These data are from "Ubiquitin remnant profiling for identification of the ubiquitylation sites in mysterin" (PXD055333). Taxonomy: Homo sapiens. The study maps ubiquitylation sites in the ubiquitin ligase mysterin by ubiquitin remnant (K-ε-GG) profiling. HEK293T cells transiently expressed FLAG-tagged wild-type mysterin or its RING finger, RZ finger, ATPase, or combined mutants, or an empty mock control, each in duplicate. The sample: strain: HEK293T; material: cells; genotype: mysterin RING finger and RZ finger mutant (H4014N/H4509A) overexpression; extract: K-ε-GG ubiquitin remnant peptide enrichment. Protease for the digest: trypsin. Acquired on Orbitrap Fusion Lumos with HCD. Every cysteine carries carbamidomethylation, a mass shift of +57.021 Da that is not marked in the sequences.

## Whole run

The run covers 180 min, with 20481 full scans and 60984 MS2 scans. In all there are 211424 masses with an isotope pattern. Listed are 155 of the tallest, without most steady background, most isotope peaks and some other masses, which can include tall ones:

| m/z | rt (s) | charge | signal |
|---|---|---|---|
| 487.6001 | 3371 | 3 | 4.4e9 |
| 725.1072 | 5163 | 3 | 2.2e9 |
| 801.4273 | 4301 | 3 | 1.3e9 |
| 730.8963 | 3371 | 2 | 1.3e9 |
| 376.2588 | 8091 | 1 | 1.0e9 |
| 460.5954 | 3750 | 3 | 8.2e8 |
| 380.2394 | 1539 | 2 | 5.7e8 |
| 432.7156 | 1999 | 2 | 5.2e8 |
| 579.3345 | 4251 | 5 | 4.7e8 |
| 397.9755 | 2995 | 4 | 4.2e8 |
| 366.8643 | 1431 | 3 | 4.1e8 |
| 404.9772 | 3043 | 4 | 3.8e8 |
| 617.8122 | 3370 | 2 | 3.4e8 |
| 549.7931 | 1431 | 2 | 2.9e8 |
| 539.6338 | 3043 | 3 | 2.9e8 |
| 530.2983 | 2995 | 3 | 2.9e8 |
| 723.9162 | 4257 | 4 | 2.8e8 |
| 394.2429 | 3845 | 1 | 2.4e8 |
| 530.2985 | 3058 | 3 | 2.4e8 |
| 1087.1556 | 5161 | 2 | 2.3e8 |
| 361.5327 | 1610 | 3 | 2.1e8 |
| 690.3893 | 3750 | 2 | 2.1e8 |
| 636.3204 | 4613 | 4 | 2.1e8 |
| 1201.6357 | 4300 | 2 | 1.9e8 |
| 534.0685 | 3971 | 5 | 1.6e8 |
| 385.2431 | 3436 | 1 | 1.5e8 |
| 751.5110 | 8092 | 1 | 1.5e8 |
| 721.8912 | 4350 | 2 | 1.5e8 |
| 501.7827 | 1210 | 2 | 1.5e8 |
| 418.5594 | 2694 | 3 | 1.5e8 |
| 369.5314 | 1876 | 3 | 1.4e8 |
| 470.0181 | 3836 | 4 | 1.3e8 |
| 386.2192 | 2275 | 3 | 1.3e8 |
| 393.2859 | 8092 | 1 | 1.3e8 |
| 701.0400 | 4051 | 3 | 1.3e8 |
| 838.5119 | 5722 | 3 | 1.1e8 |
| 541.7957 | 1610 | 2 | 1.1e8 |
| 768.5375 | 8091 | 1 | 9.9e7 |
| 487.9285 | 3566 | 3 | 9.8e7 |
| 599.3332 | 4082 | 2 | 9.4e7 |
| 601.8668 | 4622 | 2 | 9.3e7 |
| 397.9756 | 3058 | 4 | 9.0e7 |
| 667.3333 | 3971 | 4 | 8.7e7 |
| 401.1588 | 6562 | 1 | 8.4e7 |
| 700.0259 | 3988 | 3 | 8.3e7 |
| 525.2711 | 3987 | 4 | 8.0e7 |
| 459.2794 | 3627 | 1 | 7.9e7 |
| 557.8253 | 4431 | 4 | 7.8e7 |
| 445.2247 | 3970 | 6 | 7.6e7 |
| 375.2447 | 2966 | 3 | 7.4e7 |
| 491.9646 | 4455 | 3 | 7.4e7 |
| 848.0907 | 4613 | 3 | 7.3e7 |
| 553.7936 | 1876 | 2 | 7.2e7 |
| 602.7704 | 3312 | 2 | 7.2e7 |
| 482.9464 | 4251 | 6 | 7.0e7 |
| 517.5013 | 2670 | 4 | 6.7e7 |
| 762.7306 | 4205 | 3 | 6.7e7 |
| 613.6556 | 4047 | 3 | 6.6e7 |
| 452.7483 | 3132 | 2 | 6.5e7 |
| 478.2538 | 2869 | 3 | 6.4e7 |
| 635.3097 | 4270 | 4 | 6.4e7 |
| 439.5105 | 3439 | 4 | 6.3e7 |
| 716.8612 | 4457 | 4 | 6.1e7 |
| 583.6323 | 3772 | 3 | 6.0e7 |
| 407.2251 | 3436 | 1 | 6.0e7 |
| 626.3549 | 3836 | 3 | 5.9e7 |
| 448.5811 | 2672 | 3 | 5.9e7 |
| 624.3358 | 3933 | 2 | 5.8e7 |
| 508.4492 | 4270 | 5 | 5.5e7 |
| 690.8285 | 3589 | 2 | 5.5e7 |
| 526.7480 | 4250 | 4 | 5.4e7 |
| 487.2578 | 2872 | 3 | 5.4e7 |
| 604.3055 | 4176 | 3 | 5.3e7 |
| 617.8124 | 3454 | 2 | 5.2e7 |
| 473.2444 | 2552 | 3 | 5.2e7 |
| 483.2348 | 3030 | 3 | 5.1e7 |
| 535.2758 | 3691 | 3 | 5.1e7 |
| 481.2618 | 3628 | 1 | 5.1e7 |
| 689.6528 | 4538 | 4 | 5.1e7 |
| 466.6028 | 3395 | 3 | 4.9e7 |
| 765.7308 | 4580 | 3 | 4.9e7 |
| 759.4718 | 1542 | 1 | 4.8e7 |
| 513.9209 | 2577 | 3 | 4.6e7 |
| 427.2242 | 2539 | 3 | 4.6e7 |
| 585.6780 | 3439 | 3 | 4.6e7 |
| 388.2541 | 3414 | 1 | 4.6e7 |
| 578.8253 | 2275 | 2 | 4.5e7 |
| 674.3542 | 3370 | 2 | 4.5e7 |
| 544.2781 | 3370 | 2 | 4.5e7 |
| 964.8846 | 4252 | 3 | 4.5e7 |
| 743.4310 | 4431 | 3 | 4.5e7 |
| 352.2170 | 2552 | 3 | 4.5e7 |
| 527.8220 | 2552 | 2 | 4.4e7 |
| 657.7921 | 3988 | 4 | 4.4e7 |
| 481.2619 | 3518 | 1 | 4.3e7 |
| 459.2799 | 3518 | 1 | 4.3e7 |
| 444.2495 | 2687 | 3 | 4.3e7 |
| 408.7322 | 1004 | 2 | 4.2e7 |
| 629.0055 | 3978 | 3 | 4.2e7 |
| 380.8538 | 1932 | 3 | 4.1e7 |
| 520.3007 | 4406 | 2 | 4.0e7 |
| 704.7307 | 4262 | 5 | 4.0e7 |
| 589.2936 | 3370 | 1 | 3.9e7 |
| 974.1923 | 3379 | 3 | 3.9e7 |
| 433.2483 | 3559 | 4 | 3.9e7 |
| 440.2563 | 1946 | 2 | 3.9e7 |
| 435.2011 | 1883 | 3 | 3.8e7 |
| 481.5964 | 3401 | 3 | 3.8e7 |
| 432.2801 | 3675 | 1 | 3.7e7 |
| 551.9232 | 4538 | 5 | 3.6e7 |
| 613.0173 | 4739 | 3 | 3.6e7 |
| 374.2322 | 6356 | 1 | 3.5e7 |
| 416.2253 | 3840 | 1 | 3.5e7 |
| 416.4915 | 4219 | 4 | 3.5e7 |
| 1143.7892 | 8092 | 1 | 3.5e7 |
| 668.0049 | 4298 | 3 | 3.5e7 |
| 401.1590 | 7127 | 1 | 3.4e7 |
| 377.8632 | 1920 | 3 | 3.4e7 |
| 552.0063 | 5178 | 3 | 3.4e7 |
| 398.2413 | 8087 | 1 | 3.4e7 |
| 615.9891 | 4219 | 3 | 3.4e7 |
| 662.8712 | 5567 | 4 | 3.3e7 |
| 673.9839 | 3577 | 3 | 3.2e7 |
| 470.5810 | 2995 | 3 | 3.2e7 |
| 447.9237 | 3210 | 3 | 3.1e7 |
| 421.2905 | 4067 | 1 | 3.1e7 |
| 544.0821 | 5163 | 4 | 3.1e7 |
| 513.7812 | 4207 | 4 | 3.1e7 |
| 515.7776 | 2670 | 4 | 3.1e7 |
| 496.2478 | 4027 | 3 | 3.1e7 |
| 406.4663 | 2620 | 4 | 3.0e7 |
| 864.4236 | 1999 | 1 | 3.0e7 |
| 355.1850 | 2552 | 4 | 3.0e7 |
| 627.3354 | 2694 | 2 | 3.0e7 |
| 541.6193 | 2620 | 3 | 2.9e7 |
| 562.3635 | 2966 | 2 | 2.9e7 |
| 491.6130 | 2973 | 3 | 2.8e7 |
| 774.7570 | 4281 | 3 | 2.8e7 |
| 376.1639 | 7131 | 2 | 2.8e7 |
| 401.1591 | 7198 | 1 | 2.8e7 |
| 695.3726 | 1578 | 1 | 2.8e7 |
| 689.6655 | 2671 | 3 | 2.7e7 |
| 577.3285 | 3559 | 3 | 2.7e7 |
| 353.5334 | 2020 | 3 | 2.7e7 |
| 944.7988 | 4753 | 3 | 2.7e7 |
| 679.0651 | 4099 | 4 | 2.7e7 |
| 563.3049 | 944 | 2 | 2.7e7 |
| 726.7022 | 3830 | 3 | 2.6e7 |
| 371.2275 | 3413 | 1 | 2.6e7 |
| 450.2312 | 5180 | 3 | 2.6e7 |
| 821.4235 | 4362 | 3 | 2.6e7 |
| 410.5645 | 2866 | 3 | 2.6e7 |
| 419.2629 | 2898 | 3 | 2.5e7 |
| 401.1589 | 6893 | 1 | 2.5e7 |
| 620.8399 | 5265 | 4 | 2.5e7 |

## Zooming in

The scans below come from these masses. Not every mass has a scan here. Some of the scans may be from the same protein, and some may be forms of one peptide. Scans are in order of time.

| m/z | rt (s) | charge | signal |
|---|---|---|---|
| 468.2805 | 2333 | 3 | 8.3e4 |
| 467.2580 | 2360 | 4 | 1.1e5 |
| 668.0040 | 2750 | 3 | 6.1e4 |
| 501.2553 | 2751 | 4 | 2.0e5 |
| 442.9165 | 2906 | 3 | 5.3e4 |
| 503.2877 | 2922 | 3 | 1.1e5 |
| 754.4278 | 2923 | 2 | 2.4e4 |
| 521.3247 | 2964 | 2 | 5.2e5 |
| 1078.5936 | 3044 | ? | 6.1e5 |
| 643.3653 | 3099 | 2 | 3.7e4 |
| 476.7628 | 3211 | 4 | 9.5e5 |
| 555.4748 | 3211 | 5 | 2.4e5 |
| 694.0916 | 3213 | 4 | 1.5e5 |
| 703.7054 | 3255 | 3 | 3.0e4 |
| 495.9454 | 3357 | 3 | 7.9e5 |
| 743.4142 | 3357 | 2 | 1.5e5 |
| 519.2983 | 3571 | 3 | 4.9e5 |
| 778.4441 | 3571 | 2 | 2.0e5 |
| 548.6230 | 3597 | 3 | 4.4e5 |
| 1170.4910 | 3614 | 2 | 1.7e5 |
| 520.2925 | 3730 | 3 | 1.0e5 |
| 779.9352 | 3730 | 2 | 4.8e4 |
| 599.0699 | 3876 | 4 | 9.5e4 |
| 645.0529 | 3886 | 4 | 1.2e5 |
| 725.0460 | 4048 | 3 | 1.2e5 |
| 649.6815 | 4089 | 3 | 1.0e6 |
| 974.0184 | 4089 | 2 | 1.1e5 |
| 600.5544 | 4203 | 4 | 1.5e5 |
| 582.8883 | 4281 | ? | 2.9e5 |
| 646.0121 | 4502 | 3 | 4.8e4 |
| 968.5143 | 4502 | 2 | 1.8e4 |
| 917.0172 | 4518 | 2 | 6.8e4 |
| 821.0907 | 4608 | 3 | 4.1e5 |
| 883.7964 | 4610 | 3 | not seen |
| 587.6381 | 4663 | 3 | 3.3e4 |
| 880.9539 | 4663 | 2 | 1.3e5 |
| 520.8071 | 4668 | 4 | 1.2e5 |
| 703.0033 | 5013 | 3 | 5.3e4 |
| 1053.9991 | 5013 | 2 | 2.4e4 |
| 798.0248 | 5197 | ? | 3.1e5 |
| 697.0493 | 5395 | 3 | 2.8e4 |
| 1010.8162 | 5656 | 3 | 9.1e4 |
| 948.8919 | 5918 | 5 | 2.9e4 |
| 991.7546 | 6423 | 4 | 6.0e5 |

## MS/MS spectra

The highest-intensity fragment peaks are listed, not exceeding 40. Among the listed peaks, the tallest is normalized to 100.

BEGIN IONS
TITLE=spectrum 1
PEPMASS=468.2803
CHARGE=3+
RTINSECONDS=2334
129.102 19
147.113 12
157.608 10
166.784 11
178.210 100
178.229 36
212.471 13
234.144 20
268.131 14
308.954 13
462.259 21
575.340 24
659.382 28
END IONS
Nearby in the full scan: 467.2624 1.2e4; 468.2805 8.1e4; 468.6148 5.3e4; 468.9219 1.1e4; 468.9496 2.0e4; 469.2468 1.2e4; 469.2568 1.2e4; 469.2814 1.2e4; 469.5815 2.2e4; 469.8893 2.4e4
Interpreted peaks: y1+ +K (147.113), y2+ +S (234.144), y4+ +DL (462.259), y5+ +L (575.340), b2++ +KK (129.102)
Top hit: KKK(gg)ESILDLSK
Assignment confidence: low, 50%
Alternative assignments: KK(gg)KESILDLSK (very low, 35%); K(gg)KKESILDLSK (very low, 15%)
The fragments leave the site open.
Protein: U6 snRNA-associated Sm-like protein LSm7 (LSM7, Q9UK45)

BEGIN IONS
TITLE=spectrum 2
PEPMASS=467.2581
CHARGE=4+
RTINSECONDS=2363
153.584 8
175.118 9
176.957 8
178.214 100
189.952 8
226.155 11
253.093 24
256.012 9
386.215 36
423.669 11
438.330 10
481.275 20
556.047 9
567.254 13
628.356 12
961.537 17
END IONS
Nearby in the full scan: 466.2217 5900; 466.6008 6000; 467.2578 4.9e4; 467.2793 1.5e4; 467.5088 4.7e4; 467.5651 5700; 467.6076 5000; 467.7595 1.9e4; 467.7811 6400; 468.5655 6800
Interpreted peaks: y1+ +R (175.118), y3+ +PN (386.215), y4+ +K(gg) (628.356), y7+ +PVH (961.537), y7++ (481.275), b2+ +DH (253.093), b5+ +SVQ (567.254), int. PK (226.155)
Top hit: DHSVQLPKPVHK(gg)PNR
Assignment confidence: fairly high, 90%
Alternative assignments: -
Protein: Bromodomain adjacent to zinc finger domain protein 1A (BAZ1A, Q9NRL2)

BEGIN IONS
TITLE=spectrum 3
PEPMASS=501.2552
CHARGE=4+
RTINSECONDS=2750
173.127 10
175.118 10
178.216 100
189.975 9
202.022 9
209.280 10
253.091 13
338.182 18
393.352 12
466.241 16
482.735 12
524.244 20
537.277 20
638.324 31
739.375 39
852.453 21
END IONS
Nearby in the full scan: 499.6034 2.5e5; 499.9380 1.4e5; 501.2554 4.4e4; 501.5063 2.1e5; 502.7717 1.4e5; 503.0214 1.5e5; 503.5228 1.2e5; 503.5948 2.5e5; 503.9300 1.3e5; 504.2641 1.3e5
Interpreted peaks: y1+ +R (175.118), y2+ +Y (338.182), y3+ +Q (466.241), y4+ +A (537.277), y5+ +T (638.324), y6+ +T (739.375), y7+ +L (852.453), b5+ (524.244), int. HD (253.091)
Top hit: ATVHDPETGK(gg)LTTAQYR
Assignment confidence: high, 99%
Alternative assignments: -
Protein: Isoform 2 of Prolyl 4-hydroxylase subunit alpha-1 (P4HA1, P13674-2) (or a close relative)

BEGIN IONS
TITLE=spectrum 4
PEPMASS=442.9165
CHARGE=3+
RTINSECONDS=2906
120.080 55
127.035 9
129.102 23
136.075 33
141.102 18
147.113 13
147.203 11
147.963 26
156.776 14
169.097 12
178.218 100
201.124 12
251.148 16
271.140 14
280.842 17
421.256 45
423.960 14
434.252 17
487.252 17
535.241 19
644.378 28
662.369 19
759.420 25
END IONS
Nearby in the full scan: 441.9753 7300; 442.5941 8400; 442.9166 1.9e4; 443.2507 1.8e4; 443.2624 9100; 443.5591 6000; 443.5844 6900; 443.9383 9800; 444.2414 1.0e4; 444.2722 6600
Interpreted peaks: y1+ +K (147.113), y4+ +CK(gg)I (662.369), y5+ +P (759.420), b2+ +HI (251.148), b4+ +AV (421.256), y1-H2O+ (129.102), imm F (120.080)
Top hit: HIAVFPCK(gg)IK
Assignment confidence: high, 99%
Alternative assignments: -
Protein: Eukaryotic translation initiation factor 5B (EIF5B, O60841)

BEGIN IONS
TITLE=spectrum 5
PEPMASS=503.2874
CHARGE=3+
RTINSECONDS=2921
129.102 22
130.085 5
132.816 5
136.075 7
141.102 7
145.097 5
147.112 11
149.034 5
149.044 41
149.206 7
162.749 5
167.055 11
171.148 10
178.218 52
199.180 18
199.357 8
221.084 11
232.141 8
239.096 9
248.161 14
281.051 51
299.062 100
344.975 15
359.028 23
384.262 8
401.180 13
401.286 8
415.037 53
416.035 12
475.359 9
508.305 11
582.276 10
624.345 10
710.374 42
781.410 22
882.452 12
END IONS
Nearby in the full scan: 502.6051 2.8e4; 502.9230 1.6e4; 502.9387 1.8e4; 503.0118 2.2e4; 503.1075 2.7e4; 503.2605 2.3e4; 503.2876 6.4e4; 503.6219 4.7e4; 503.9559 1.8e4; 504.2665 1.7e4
Interpreted peaks: y1+ +K (147.112), y2+ +T (248.161), y4+ +FI (508.305), y6+ +SD (710.374), y7+ +A (781.410), y8+ +T (882.452), b4+ (384.262), y1-H2O+ (129.102), y1-NH3+ (130.085)
Top hit: KAALK(gg)TASDFITK
Assignment confidence: fairly high, 85%
Alternative assignments: K(gg)AALKTASDFITK (very low, 15%)
The fragments leave the site open.
Protein: Gelsolin (GSN, P06396)

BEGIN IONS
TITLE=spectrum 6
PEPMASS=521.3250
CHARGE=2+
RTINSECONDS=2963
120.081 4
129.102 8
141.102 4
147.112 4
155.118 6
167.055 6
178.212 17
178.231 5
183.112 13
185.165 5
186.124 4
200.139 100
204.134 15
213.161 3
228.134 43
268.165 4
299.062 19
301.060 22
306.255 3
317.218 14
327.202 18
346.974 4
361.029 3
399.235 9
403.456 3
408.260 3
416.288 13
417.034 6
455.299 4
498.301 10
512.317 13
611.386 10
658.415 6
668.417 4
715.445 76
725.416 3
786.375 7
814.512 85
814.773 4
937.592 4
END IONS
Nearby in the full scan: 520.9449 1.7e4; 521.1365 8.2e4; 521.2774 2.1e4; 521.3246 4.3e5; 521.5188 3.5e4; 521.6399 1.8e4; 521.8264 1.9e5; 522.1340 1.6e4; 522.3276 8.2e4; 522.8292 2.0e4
Interpreted peaks: y1+ +K (147.112), y2+ +G (204.134), y3+ +I (317.218), y4+ +V (416.288), y6+ +GK(gg) (715.445), y7+ +V (814.512), b2+ +NL (228.134), b3+ +V (327.202), y1-H2O+ (129.102), y2-H2O+ (186.124), a2+ (200.139), prec-H2O++ (512.317), int. LV-CO (185.165), int. LV (213.161), int. VGK(gg) (399.235), int. K(gg)VI (455.299), int. VGK(gg)V (498.301)
Top hit: NLVGK(gg)VIGK
Assignment confidence: high, 99%
Alternative assignments: -
Protein: RNA-binding protein FXR1 (FXR1, P51114) (or a close relative)

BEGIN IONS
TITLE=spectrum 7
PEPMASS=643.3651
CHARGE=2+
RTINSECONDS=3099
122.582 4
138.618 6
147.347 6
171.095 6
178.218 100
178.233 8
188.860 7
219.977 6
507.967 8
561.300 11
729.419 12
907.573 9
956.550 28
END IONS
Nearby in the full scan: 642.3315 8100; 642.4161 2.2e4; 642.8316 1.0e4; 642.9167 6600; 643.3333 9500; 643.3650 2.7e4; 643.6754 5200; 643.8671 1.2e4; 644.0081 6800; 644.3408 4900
Interpreted peaks: y7+ (729.419), y10+ +GAV (956.550)
Top hit: SK(gg)GAVAIADAIR
Assignment confidence: low, 60%
Alternative assignments: -
Protein: Ran GTPase-activating protein 1 (RANGAP1, P46060), if the peptide is right

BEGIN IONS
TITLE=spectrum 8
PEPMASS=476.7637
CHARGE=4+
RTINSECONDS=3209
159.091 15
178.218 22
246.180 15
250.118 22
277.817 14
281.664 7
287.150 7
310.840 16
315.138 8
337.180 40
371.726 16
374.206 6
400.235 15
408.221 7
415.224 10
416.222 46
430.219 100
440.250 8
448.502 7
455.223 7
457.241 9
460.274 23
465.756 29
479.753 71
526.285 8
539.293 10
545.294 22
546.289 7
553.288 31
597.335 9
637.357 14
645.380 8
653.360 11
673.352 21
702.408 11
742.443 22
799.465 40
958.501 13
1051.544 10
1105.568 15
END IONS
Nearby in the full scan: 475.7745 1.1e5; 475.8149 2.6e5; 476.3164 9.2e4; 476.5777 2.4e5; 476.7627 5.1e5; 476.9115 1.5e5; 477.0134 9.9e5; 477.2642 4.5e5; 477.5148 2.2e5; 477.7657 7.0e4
Interpreted peaks: y4+ (545.294), y5+ +Q (673.352), y5++ (337.180), y7++ +VG (415.224)
Top hit: LFLEMLEAKVGQEQLR
Assignment confidence: low, 60%
Alternative assignments: -
Protein: Isoform 1 of Steroid hormone receptor ERR2 (ESRRB, O95718-1), if the peptide is right

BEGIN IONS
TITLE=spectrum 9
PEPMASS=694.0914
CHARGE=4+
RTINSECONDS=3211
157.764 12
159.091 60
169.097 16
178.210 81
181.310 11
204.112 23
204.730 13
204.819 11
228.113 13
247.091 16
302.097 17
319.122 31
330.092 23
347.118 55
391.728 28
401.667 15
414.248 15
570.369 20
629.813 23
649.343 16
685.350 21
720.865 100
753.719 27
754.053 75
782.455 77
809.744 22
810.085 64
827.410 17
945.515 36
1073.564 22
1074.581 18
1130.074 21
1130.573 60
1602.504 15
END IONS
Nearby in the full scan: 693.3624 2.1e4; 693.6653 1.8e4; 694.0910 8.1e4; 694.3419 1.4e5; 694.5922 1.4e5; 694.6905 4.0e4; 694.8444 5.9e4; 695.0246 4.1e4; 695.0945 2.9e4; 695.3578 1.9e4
Interpreted peaks: y5+ (570.369), y7+ +PD (782.455), y7++ (391.728), y8+ +Y (945.515), y9+ +Q (1073.564), y18++ (1130.074), y18+++ (753.719), y20+++ +PA (809.744), b2+ +WC (347.118), a2+ (319.122), imm W (159.091)
Top hit: WCPAPDCHHVVK(gg)VQYPDAKPVR
Assignment confidence: fairly high, 90%
Alternative assignments: -
Protein: E3 ubiquitin-protein ligase ARIH1 (ARIH1, Q9Y4X5)

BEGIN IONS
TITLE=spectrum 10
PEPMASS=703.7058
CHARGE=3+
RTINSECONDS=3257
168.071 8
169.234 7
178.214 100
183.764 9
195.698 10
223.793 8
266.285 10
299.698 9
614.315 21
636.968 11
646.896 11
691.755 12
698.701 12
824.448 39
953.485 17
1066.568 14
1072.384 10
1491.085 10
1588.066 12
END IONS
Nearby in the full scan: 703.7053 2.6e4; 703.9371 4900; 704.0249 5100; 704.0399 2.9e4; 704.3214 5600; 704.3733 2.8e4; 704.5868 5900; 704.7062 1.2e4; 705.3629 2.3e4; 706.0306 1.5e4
Interpreted peaks: y6+ (614.315), y8+ +PI (824.448), y9+ +E (953.485), y10+ +I (1066.568)
Top hit: K(gg)GQEVCVKIEPIPGESPK
Assignment confidence: low, 40%
Alternative assignments: KGQEVCVK(gg)IEPIPGESPK (very low, 20%)
The fragments leave the site open.
Protein: Eukaryotic translation initiation factor 5B (EIF5B, O60841), if the peptide is right

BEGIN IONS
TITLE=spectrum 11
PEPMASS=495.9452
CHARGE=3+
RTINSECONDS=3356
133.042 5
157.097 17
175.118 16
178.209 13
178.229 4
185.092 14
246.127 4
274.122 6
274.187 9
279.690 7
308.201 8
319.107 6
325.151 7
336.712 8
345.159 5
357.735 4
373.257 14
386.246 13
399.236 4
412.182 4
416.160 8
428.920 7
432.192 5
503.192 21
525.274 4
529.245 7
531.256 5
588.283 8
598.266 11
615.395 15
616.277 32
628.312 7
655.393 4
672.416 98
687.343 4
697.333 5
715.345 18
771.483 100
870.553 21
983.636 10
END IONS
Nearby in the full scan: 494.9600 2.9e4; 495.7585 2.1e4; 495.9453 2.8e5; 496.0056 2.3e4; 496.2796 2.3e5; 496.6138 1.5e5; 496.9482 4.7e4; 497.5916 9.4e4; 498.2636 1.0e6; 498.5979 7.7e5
Interpreted peaks: y1+ +R (175.118), y2+ +V (274.187), y3+ +V (373.257), y4+ +K(gg) (615.395), y4++ (308.201), y5+ +G (672.416), y5++ (336.712), y6+ +V (771.483), y6++ (386.246), y7+ +V (870.553), y8+ +L (983.636), b2+ +SP (185.092), b5+ +SAC (503.192), b6+ +L (616.277), b7+ +V (715.345), y5-NH3+ (655.393), b4-H2O+ (325.151), b6-H2O+ (598.266), b7-H2O+ (697.333), a2+ (157.097), a6+ (588.283), int. CL-CO (246.127), int. CL (274.122), int. SAC (319.107), int. ACL (345.159), int. VGK(gg) (399.236), int. PSAC (416.160), int. SACL (432.192), int. PSACL (529.245), int. PSACLV (628.312), imm C(cam) (133.042)
Top hit: SPSACLVVGK(gg)VVR
Assignment confidence: high, 99%
Alternative assignments: -
Protein: DNA-directed RNA polymerase I subunit RPA1 (POLR1A, O95602)

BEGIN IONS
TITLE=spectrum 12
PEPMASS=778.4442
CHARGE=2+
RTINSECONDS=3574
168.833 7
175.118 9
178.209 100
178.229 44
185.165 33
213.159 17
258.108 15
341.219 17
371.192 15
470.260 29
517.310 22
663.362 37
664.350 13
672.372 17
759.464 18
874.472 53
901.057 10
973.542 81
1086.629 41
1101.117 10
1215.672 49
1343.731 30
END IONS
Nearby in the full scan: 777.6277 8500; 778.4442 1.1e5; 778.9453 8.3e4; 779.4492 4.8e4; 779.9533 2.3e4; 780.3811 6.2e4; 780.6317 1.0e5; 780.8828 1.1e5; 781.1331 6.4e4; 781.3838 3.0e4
Interpreted peaks: y1+ +R (175.118), y5+ (517.310), y7+ +DK(gg) (874.472), y8+ +V (973.542), y9+ +I (1086.629), y10+ +E (1215.672), y11+ +Q (1343.731), y11++ (672.372), b2+ +VI (213.159), b3+ +Q (341.219), b4+ +E (470.260), y11-H2O++ (663.362), a2+ (185.165), int. QE (258.108), int. IQE (371.192)
Top hit: VIQEIVDK(gg)SGVVR
Assignment confidence: high, 99%
Alternative assignments: -
Protein: RNA-binding protein FXR1 (FXR1, P51114) (or a close relative)

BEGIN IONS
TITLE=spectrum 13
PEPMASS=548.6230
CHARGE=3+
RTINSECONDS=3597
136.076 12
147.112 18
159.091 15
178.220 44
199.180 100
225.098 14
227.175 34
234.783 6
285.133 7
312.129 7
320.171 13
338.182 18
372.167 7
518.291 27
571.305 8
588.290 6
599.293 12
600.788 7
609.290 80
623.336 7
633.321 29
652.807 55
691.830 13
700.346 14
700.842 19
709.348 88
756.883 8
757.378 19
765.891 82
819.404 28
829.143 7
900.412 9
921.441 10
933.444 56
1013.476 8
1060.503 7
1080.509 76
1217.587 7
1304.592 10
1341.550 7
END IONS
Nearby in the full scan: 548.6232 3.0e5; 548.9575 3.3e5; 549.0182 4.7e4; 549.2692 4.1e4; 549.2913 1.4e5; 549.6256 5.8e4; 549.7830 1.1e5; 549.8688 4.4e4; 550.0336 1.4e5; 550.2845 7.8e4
Interpreted peaks: y1+ +K (147.112), y3+ +K(gg)E (518.291), y4+ +D (633.321), y5+ +W (819.404), y6+ +N (933.444), y7+ +F (1080.509), y8+ +H (1217.587), y8++ (609.290), y9+ +S (1304.592), y9++ (652.807), y10++ +L (709.348), y11++ +L (765.891), b2+ +IL (227.175), y10-H2O++ (700.346), y10-NH3++ (700.842), y11-H2O++ (756.883), y11-NH3++ (757.378), a2+ (199.180), int. SH (225.098), int. HF (285.133), int. LSH-H2O (320.171), int. LSH (338.182), int. SHF (372.167), imm W (159.091)
Top hit: ILLSHFNWDK(gg)EK
Assignment confidence: medium, 75%
Alternative assignments: ILLSHFNWDKEK(gg) (very low, 25%)
The fragments leave the site open.
Protein: E3 ubiquitin-protein ligase ARIH1 (ARIH1, Q9Y4X5)

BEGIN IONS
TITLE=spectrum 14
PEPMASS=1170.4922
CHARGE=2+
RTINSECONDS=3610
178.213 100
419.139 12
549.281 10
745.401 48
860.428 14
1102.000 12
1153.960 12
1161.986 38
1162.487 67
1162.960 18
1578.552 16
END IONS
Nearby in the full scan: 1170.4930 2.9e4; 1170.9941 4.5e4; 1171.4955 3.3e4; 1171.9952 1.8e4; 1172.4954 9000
Interpreted peaks: y3+ +K(gg)CK (549.281), y5+ +PV (745.401), y6+ +D (860.428), b3-NH3+ (419.139), b12-NH3+ (1578.552), prec-NH3++ (1161.986), prec-NH3++ M+1 (1162.487)
Top hit: QFCFNCGENWHDPVK(gg)CK
Assignment confidence: low, 55%
Alternative assignments: -
Protein: E3 ubiquitin-protein ligase ARIH1 (ARIH1, Q9Y4X5), if the peptide is right

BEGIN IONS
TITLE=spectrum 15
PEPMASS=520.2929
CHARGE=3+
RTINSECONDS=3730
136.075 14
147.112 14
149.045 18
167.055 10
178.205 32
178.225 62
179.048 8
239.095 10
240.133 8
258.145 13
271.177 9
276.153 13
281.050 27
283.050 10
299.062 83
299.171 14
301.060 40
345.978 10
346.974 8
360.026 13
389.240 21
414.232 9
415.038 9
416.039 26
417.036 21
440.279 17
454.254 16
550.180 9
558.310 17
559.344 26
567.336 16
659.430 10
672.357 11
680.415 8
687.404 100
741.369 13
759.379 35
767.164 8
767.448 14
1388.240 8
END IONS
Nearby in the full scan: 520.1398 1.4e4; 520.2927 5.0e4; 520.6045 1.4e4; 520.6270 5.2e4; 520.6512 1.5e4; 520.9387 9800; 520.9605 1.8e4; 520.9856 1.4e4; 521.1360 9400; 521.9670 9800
Interpreted peaks: y1+ +K (147.112), y2+ +E (276.153), y3+ +I (389.240), y5+ +GI (559.344), y7+ +GA (687.404), b4+ (558.310), b5+ +N (672.357), b6+ +S (759.379), y2-H2O+ (258.145), b6-H2O+ (741.369), int. AIN (299.171)
Top hit: MK(gg)AINSLGAGIIEK
Assignment confidence: high, 99%
Alternative assignments: -
Protein: Lysine-specific histone demethylase 2 (KDM1B, Q8NB78)

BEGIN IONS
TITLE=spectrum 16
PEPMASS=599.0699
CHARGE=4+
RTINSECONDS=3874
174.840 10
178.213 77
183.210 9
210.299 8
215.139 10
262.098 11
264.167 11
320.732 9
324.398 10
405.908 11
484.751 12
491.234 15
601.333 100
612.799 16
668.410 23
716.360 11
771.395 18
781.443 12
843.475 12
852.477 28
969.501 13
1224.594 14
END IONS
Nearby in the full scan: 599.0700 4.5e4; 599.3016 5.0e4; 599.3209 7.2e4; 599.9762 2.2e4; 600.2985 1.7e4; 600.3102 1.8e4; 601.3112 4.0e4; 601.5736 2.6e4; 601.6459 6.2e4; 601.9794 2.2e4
Interpreted peaks: y5+ (601.333), y6+ +K(gg) (843.475), y14++ (771.395), b8+ (781.443), b9+ +A (852.477)
Top hit: FAAHLIAGAPSEGSGALK(gg)PELSR
Assignment confidence: low, 60%
Alternative assignments: -
Protein: Nucleolar complex protein 3 homolog (NOC3L, Q8WTT2), if the peptide is right

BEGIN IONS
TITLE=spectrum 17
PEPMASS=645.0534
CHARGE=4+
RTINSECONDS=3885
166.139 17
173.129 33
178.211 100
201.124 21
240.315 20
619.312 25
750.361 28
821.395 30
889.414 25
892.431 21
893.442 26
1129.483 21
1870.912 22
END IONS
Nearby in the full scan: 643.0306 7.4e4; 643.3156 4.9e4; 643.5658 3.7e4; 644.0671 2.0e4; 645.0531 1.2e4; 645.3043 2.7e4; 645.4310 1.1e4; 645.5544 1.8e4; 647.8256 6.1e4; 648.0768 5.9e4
Interpreted peaks: y4+ (619.312), y5+ +M (750.361), y6+ +A (821.395), y7+ +A (892.431), b2+ +VT (201.124), a2+ (173.129)
Top hit: VTGEADVEFATHEEAVAAMSK(gg)DR
Assignment confidence: low, 60%
Alternative assignments: -
Protein: Heterogeneous nuclear ribonucleoprotein F (HNRNPF, P52597), if the peptide is right

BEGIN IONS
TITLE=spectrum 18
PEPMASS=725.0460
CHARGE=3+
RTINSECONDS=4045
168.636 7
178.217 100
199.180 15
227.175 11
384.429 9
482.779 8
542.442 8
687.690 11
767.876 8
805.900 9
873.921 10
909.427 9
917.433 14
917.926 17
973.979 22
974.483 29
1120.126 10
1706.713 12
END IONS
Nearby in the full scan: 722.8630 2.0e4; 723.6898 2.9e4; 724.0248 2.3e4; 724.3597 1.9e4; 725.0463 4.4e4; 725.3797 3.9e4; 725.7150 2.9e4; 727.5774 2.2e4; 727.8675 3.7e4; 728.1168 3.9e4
Interpreted peaks: y12++ (873.921), y13++ +S (917.433), y14++ +L (973.979), b2+ +IL (227.175), a2+ (199.180), y14++ M+1 (974.483)
Top hit: ILLSHFNWDKEK(gg)LMER
Assignment confidence: very low, 30%
Alternative assignments: ILLSHFNWDK(gg)EKLMER (very low, 30%)
The fragments leave the site open.
Protein: E3 ubiquitin-protein ligase ARIH1 (ARIH1, Q9Y4X5), if the peptide is right

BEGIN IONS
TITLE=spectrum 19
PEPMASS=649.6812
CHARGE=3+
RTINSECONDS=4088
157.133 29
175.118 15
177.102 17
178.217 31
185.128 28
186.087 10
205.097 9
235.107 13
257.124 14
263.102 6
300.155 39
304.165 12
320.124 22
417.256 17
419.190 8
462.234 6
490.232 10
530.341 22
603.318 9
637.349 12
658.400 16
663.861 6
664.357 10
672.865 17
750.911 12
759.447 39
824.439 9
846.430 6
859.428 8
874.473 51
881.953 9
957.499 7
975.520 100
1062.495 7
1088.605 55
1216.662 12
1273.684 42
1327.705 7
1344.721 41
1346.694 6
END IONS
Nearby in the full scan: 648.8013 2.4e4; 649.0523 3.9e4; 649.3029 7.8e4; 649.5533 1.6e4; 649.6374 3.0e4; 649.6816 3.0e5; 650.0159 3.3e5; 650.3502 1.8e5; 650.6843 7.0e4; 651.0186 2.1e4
Interpreted peaks: y1+ +R (175.118), y2+ +K(gg) (417.256), y3+ +I (530.341), y4+ +Q (658.400), y5+ +T (759.447), y6+ +D (874.473), y7+ +T (975.520), y8+ +L (1088.605), y9+ +Q (1216.662), y10+ +G (1273.684), y10++ (637.349), y11+ +A (1344.721), y11++ (672.865), y13++ +GV (750.911), y14++ +F (824.439), y15++ +D (881.953), b2+ +LA (185.128), b3+ +D (300.155), b6+ +FGV (603.318), b9+ +AGQ (859.428), y7-H2O+ (957.499), y11-NH3+ (1327.705), y11-H2O++ (663.861), y11-NH3++ (664.357), a2+ (157.133), int. FG-CO (177.102), int. GQ (186.087), int. FG (205.097), int. DF-CO (235.107), int. AGQ (257.124), int. DF (263.102), int. FGV (304.165), int. DFG (320.124), int. DFGV (419.190)
Top hit: LADFGVAGQLTDTQIK(gg)R
Assignment confidence: high, 99%
Alternative assignments: -
Protein: Serine/threonine-protein kinase 26 (STK26, Q9P289) (or a close relative)

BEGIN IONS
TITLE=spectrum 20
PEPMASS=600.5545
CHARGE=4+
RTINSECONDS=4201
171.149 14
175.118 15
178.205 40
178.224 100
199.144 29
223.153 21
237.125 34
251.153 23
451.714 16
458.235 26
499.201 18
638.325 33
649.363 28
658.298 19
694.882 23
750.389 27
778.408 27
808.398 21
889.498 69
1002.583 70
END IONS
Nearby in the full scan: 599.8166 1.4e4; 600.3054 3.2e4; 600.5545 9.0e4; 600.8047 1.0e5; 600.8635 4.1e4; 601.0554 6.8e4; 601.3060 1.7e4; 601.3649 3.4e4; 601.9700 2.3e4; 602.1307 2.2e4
Interpreted peaks: y1+ +R (175.118), y5+ (649.363), y6+ +E (778.408), y7++ +H (458.235), y11++ (638.325), b2+ +HL (251.153), y13-NH3++ (750.389), a2+ (223.153)
Top hit: HLECTK(gg)QLAAAFHEEFVVR
Assignment confidence: fairly high, 90%
Alternative assignments: -
Protein: RNA-binding protein FXR1 (FXR1, P51114)

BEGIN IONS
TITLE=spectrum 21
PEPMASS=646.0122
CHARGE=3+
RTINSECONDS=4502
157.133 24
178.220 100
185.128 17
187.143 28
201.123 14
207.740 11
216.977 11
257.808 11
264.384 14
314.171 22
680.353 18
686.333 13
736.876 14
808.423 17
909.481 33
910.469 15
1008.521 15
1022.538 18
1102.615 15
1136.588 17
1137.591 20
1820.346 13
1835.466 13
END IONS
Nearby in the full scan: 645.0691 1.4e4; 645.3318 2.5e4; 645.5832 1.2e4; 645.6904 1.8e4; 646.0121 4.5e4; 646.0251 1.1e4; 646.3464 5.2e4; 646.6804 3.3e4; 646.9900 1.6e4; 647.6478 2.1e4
Interpreted peaks: y5+ (680.353), y6+ +Q (808.423), y7+ +T (909.481), y8+ +L (1022.538), y9+ +N (1136.588), b2+ +IA (185.128), b3+ +E (314.171), a2+ (157.133), y9+ M+1 (1137.591)
Top hit: IAELMK(gg)NLTQYEQLK
Assignment confidence: high, 99%
Alternative assignments: -
Protein: mRNA-decapping enzyme 1B (DCP1B, Q8IZD4)

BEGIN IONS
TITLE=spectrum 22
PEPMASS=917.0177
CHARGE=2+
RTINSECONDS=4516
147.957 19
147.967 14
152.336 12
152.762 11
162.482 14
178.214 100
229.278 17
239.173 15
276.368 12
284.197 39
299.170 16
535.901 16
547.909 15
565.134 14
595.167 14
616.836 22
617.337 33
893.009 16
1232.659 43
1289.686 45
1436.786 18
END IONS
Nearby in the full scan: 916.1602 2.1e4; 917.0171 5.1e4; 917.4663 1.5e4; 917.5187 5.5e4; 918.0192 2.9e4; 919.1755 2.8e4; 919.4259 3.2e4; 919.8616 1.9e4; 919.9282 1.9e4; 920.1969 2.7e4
Interpreted peaks: y11+ (1232.659), y11++ (616.836), y12+ +G (1289.686), b3+ +GIL (284.197), y11++ M+1 (617.337)
Top hit: GILLFGPPGTGK(gg)SYLAK
Assignment confidence: very low, 35%
Alternative assignments: GILLFGPPGTGKSYLAK(gg) (very low, 25%)
The fragments leave the site open.
Protein: Vacuolar protein sorting-associated protein 4A (VPS4A, Q9UN37) (or a close relative), if the peptide is right

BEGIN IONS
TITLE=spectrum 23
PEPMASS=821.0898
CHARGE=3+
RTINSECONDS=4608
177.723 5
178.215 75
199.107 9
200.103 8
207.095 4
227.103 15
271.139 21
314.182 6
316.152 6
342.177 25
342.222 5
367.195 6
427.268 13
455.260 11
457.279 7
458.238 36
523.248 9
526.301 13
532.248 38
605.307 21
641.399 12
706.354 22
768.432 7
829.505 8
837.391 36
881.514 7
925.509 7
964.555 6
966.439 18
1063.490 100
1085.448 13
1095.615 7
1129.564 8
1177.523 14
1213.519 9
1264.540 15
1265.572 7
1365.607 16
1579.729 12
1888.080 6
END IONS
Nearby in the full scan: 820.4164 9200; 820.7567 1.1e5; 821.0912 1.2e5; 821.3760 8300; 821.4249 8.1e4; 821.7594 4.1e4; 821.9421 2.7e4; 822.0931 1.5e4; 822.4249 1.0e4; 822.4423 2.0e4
Interpreted peaks: -
Top hit: not identified

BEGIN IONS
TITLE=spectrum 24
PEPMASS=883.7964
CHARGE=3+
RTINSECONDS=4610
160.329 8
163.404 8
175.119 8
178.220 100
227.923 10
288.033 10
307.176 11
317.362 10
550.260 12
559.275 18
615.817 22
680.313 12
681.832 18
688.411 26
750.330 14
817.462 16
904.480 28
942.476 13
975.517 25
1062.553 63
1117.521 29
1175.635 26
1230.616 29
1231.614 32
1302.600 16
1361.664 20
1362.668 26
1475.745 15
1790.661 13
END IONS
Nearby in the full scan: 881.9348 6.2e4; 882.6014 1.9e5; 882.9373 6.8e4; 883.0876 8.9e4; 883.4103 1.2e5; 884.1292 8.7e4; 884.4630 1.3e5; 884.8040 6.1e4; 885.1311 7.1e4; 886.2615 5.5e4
Interpreted peaks: y1+ +R (175.119), y5+ (688.411), y6+ +E (817.462), y7+ +S (904.480), y8+ +A (975.517), y9+ +S (1062.553), y10+ +L (1175.635), b9+ (1117.521), b9++ (559.275), b10+ +L (1230.616), b10++ (615.817), b11+ +M (1361.664), b9-H2O++ (550.260), b10+ M+1 (1231.614), b11+ M+1 (1362.668)
Top hit: IFYHPETTQLMILSASEATVK(gg)R
Assignment confidence: fairly high, 90%
Alternative assignments: -
Protein: RNA-binding protein FXR1 (FXR1, P51114)

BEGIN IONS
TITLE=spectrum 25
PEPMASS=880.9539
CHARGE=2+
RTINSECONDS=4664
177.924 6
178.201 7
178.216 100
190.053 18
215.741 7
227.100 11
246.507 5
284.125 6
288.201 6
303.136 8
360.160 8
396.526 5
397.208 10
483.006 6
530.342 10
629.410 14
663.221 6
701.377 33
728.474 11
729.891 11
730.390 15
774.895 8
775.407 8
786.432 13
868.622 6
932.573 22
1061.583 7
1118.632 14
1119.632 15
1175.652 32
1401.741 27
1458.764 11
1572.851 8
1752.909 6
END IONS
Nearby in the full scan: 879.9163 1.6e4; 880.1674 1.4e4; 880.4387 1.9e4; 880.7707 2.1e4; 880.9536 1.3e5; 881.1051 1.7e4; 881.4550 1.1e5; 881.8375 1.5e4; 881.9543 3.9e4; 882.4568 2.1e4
Interpreted peaks: y2+ +LR (288.201), y3+ +K(gg) (530.342), y4+ +V (629.410), y5+ +V (728.474), y7+ +GF (932.573), y9+ +GE (1118.632), y10+ +G (1175.652), y12+ +PE (1401.741), y12++ (701.377), y13+ +G (1458.764), y13++ (729.891), y14++ +L (786.432), b1+ +(ac)-M(ox) (190.053), b2+ +L (303.136), b3+ +G (360.160), int. PE (227.100), int. GPE (284.125), int. LGPE (397.208), y13++ M+1 (730.390), y9+ M+1 (1119.632)
Top hit: (ac)-M(ox)LGPEGGEGFVVK(gg)LR
Assignment confidence: high, 99%
Alternative assignments: -
Protein: Heterogeneous nuclear ribonucleoprotein F (HNRNPF, P52597)

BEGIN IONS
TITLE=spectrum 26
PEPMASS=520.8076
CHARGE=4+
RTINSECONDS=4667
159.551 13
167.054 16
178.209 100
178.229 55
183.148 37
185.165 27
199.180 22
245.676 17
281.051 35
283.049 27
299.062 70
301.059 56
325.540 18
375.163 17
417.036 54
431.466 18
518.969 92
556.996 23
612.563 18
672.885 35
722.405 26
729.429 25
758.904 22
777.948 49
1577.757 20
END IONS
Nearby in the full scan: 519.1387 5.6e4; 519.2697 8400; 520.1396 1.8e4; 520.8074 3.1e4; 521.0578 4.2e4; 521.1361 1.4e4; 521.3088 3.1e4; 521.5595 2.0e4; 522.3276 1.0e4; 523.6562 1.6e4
Interpreted peaks: y5+ (722.405), y10++ (672.885), y11++ +I (729.429), y12++ +P (777.948), y12+++ (518.969)
Top hit: EAVILPIKFPHLFTGK(gg)R
Assignment confidence: low, 60%
Alternative assignments: EAVILPIK(gg)FPHLFTGKR (very low, 30%)
The fragments leave the site open.
Protein: Vacuolar protein sorting-associated protein 4A (VPS4A, Q9UN37) (or a close relative)

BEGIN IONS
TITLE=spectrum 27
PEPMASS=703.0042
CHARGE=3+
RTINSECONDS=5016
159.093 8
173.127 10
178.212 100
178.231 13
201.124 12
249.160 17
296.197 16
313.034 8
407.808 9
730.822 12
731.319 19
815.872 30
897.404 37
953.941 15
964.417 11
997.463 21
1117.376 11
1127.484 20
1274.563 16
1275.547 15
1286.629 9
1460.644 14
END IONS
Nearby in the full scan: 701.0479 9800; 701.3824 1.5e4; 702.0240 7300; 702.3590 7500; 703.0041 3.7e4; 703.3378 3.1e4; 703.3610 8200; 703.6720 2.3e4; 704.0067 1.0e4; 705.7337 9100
Interpreted peaks: y7+ (964.417), y8+ +Y (1127.484), y9+ +F (1274.563), y10+ +W (1460.644), y10++ (730.822), y12++ +GI (815.872), y13++ +Y (897.404), y14++ +I (953.941), y15++ +S (997.463), b2+ +LS (201.124), b3-H2O+ (296.197), a2+ (173.127), imm W (159.093), y10++ M+1 (731.319)
Top hit: LSIYGIWFYDKEECQR
Assignment confidence: high, 99%
Alternative assignments: -
Protein: mRNA-decapping enzyme 1B (DCP1B, Q8IZD4)

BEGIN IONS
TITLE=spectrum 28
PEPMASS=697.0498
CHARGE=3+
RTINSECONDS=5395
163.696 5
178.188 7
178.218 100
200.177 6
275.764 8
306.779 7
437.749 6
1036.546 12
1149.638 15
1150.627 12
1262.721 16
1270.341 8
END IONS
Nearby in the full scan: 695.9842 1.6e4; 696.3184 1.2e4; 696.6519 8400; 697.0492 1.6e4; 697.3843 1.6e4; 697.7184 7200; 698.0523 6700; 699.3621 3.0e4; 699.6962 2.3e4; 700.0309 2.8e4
Interpreted peaks: y8+ (1036.546), y9+ +L (1149.638), y10+ +L (1262.721)
Top hit: ESIGNVQVLLEYHIAYLK
Assignment confidence: low, 60%
Alternative assignments: -
Protein: RNA-binding protein FXR1 (FXR1, P51114), if the peptide is right

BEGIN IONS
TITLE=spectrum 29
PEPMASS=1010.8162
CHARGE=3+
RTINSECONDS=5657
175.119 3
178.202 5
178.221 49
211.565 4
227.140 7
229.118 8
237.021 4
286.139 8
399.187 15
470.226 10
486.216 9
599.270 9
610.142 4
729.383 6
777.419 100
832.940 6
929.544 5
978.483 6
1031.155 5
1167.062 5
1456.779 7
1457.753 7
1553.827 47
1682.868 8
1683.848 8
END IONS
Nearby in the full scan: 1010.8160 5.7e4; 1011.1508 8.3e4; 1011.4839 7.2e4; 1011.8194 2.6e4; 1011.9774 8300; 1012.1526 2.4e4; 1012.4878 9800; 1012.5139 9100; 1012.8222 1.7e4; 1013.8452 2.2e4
Interpreted peaks: -
Top hit: unassigned

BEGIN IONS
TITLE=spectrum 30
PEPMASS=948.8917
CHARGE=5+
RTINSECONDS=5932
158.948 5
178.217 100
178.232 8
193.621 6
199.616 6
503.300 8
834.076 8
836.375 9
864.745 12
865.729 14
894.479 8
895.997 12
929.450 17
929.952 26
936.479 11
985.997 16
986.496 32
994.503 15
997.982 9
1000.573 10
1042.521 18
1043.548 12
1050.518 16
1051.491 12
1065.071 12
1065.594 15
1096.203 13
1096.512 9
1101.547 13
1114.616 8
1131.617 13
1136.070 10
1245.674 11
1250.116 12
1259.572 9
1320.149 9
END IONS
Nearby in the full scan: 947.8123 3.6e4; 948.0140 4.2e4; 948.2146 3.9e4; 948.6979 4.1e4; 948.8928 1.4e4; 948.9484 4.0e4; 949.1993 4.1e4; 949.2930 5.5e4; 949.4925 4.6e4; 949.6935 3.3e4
Interpreted peaks: -
Top hit: unidentified

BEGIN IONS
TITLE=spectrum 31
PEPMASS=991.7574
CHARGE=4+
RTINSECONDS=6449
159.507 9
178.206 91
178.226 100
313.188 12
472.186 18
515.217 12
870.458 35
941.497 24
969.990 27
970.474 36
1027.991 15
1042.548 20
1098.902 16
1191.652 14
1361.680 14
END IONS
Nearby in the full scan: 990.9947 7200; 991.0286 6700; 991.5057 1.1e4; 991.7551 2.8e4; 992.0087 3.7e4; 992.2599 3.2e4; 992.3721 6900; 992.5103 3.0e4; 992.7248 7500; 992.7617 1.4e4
Interpreted peaks: y7+ (870.458), y8+ +A (941.497), y9+ +T (1042.548), y12+ +TSM (1361.680), y17++ (969.990), b3+ +ALQ (313.188)
Top hit: ALQYEYASK(gg)GIFVQSLIPFYVATSMTAPSNFLHR
Assignment confidence: low, 60%
Alternative assignments: -
Protein: Inactive hydroxysteroid dehydrogenase-like protein 1 (HSDL1, Q3SXM5), if the peptide is right

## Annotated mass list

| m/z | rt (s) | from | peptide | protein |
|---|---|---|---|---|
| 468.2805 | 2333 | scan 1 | KKK(gg)ESILDLSK (site uncertain) | LSM7 |
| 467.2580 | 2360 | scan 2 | DHSVQLPKPVHK(gg)PNR | BAZ1A |
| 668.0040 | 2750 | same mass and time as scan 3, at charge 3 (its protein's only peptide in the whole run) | ATVHDPETGK(gg)LTTAQYR | P4HA1 (or a close relative) (rests on one peptide) |
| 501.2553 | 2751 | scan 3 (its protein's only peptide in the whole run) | ATVHDPETGK(gg)LTTAQYR | P4HA1 (or a close relative) (rests on one peptide) |
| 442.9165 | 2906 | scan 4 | HIAVFPCK(gg)IK | EIF5B |
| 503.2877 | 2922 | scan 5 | KAALK(gg)TASDFITK (site uncertain) | GSN |
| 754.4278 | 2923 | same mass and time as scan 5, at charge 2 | KAALK(gg)TASDFITK (site uncertain) | GSN |
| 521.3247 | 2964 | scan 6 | NLVGK(gg)VIGK | FXR1 (or a close relative) |
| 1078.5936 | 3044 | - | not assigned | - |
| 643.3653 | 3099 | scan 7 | SK(gg)GAVAIADAIR (uncertain) | RANGAP1, if the peptide is right |
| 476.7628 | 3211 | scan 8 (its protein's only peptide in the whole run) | LFLEMLEAKVGQEQLR (uncertain) | ESRRB, if the peptide is right (rests on one peptide) |
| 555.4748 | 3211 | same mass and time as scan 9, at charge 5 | WCPAPDCHHVVK(gg)VQYPDAKPVR | ARIH1 |
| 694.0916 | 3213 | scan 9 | WCPAPDCHHVVK(gg)VQYPDAKPVR | ARIH1 |
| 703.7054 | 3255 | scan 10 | K(gg)GQEVCVKIEPIPGESPK (only a guess) | EIF5B, if the peptide is right |
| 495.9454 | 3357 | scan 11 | SPSACLVVGK(gg)VVR | POLR1A |
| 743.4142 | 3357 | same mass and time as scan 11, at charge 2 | SPSACLVVGK(gg)VVR | POLR1A |
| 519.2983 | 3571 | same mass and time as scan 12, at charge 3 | VIQEIVDK(gg)SGVVR | FXR1 (or a close relative) |
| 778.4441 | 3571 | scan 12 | VIQEIVDK(gg)SGVVR | FXR1 (or a close relative) |
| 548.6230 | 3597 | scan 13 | ILLSHFNWDK(gg)EK (site uncertain) | ARIH1 |
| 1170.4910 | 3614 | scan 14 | QFCFNCGENWHDPVK(gg)CK (uncertain) | ARIH1, if the peptide is right |
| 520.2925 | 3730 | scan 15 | MK(gg)AINSLGAGIIEK | KDM1B |
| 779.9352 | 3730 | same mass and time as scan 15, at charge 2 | MK(gg)AINSLGAGIIEK | KDM1B |
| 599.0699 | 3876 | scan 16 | FAAHLIAGAPSEGSGALK(gg)PELSR (uncertain) | NOC3L, if the peptide is right |
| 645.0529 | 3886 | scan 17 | VTGEADVEFATHEEAVAAMSK(gg)DR (uncertain) | HNRNPF, if the peptide is right |
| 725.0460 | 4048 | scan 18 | ILLSHFNWDKEK(gg)LMER (only a guess) | ARIH1, if the peptide is right |
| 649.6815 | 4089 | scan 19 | LADFGVAGQLTDTQIK(gg)R | STK26 (or a close relative) |
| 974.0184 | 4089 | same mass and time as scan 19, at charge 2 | LADFGVAGQLTDTQIK(gg)R | STK26 (or a close relative) |
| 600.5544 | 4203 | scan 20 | HLECTK(gg)QLAAAFHEEFVVR | FXR1 |
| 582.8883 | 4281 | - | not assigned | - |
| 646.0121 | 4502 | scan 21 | IAELMK(gg)NLTQYEQLK | DCP1B |
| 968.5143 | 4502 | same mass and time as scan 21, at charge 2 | IAELMK(gg)NLTQYEQLK | DCP1B |
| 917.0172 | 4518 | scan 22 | GILLFGPPGTGK(gg)SYLAK (only a guess) | VPS4A (or a close relative), if the peptide is right |
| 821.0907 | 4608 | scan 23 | not assigned | - |
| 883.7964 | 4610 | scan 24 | IFYHPETTQLMILSASEATVK(gg)R | FXR1 |
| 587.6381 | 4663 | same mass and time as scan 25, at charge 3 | (ac)-M(ox)LGPEGGEGFVVK(gg)LR | HNRNPF |
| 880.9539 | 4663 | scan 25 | (ac)-M(ox)LGPEGGEGFVVK(gg)LR | HNRNPF |
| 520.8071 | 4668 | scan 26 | EAVILPIKFPHLFTGK(gg)R (site uncertain) | VPS4A (or a close relative) |
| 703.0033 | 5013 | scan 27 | LSIYGIWFYDKEECQR | DCP1B |
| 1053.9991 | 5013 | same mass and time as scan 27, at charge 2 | LSIYGIWFYDKEECQR | DCP1B |
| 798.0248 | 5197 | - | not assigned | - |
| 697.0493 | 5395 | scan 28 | ESIGNVQVLLEYHIAYLK (uncertain) | FXR1, if the peptide is right |
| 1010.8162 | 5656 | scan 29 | not assigned | - |
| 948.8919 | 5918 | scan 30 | not assigned | - |
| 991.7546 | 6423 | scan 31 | ALQYEYASK(gg)GIFVQSLIPFYVATSMTAPSNFLHR (uncertain) | HSDL1, if the peptide is right |

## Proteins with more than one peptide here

- Scans 6, 12, 20 and 24: 4 peptides of RNA-binding protein FXR1 (FXR1, P51114). These scans cover residues 159-180, 208-226, 291-299 and 303-315 of its 621 residues. 2 of the peptides could also come from a close relative. Scan 28 may belong here too.
- Scans 9 and 13: 2 peptides of E3 ubiquitin-protein ligase ARIH1 (ARIH1, Q9Y4X5). These scans cover residues 133-144 and 275-296 of its 557 residues. Scans 14 and 18 may belong here too.
- Scans 21 and 27: 2 peptides of mRNA-decapping enzyme 1B (DCP1B, Q8IZD4). These scans cover residues 107-137 of its 617 residues.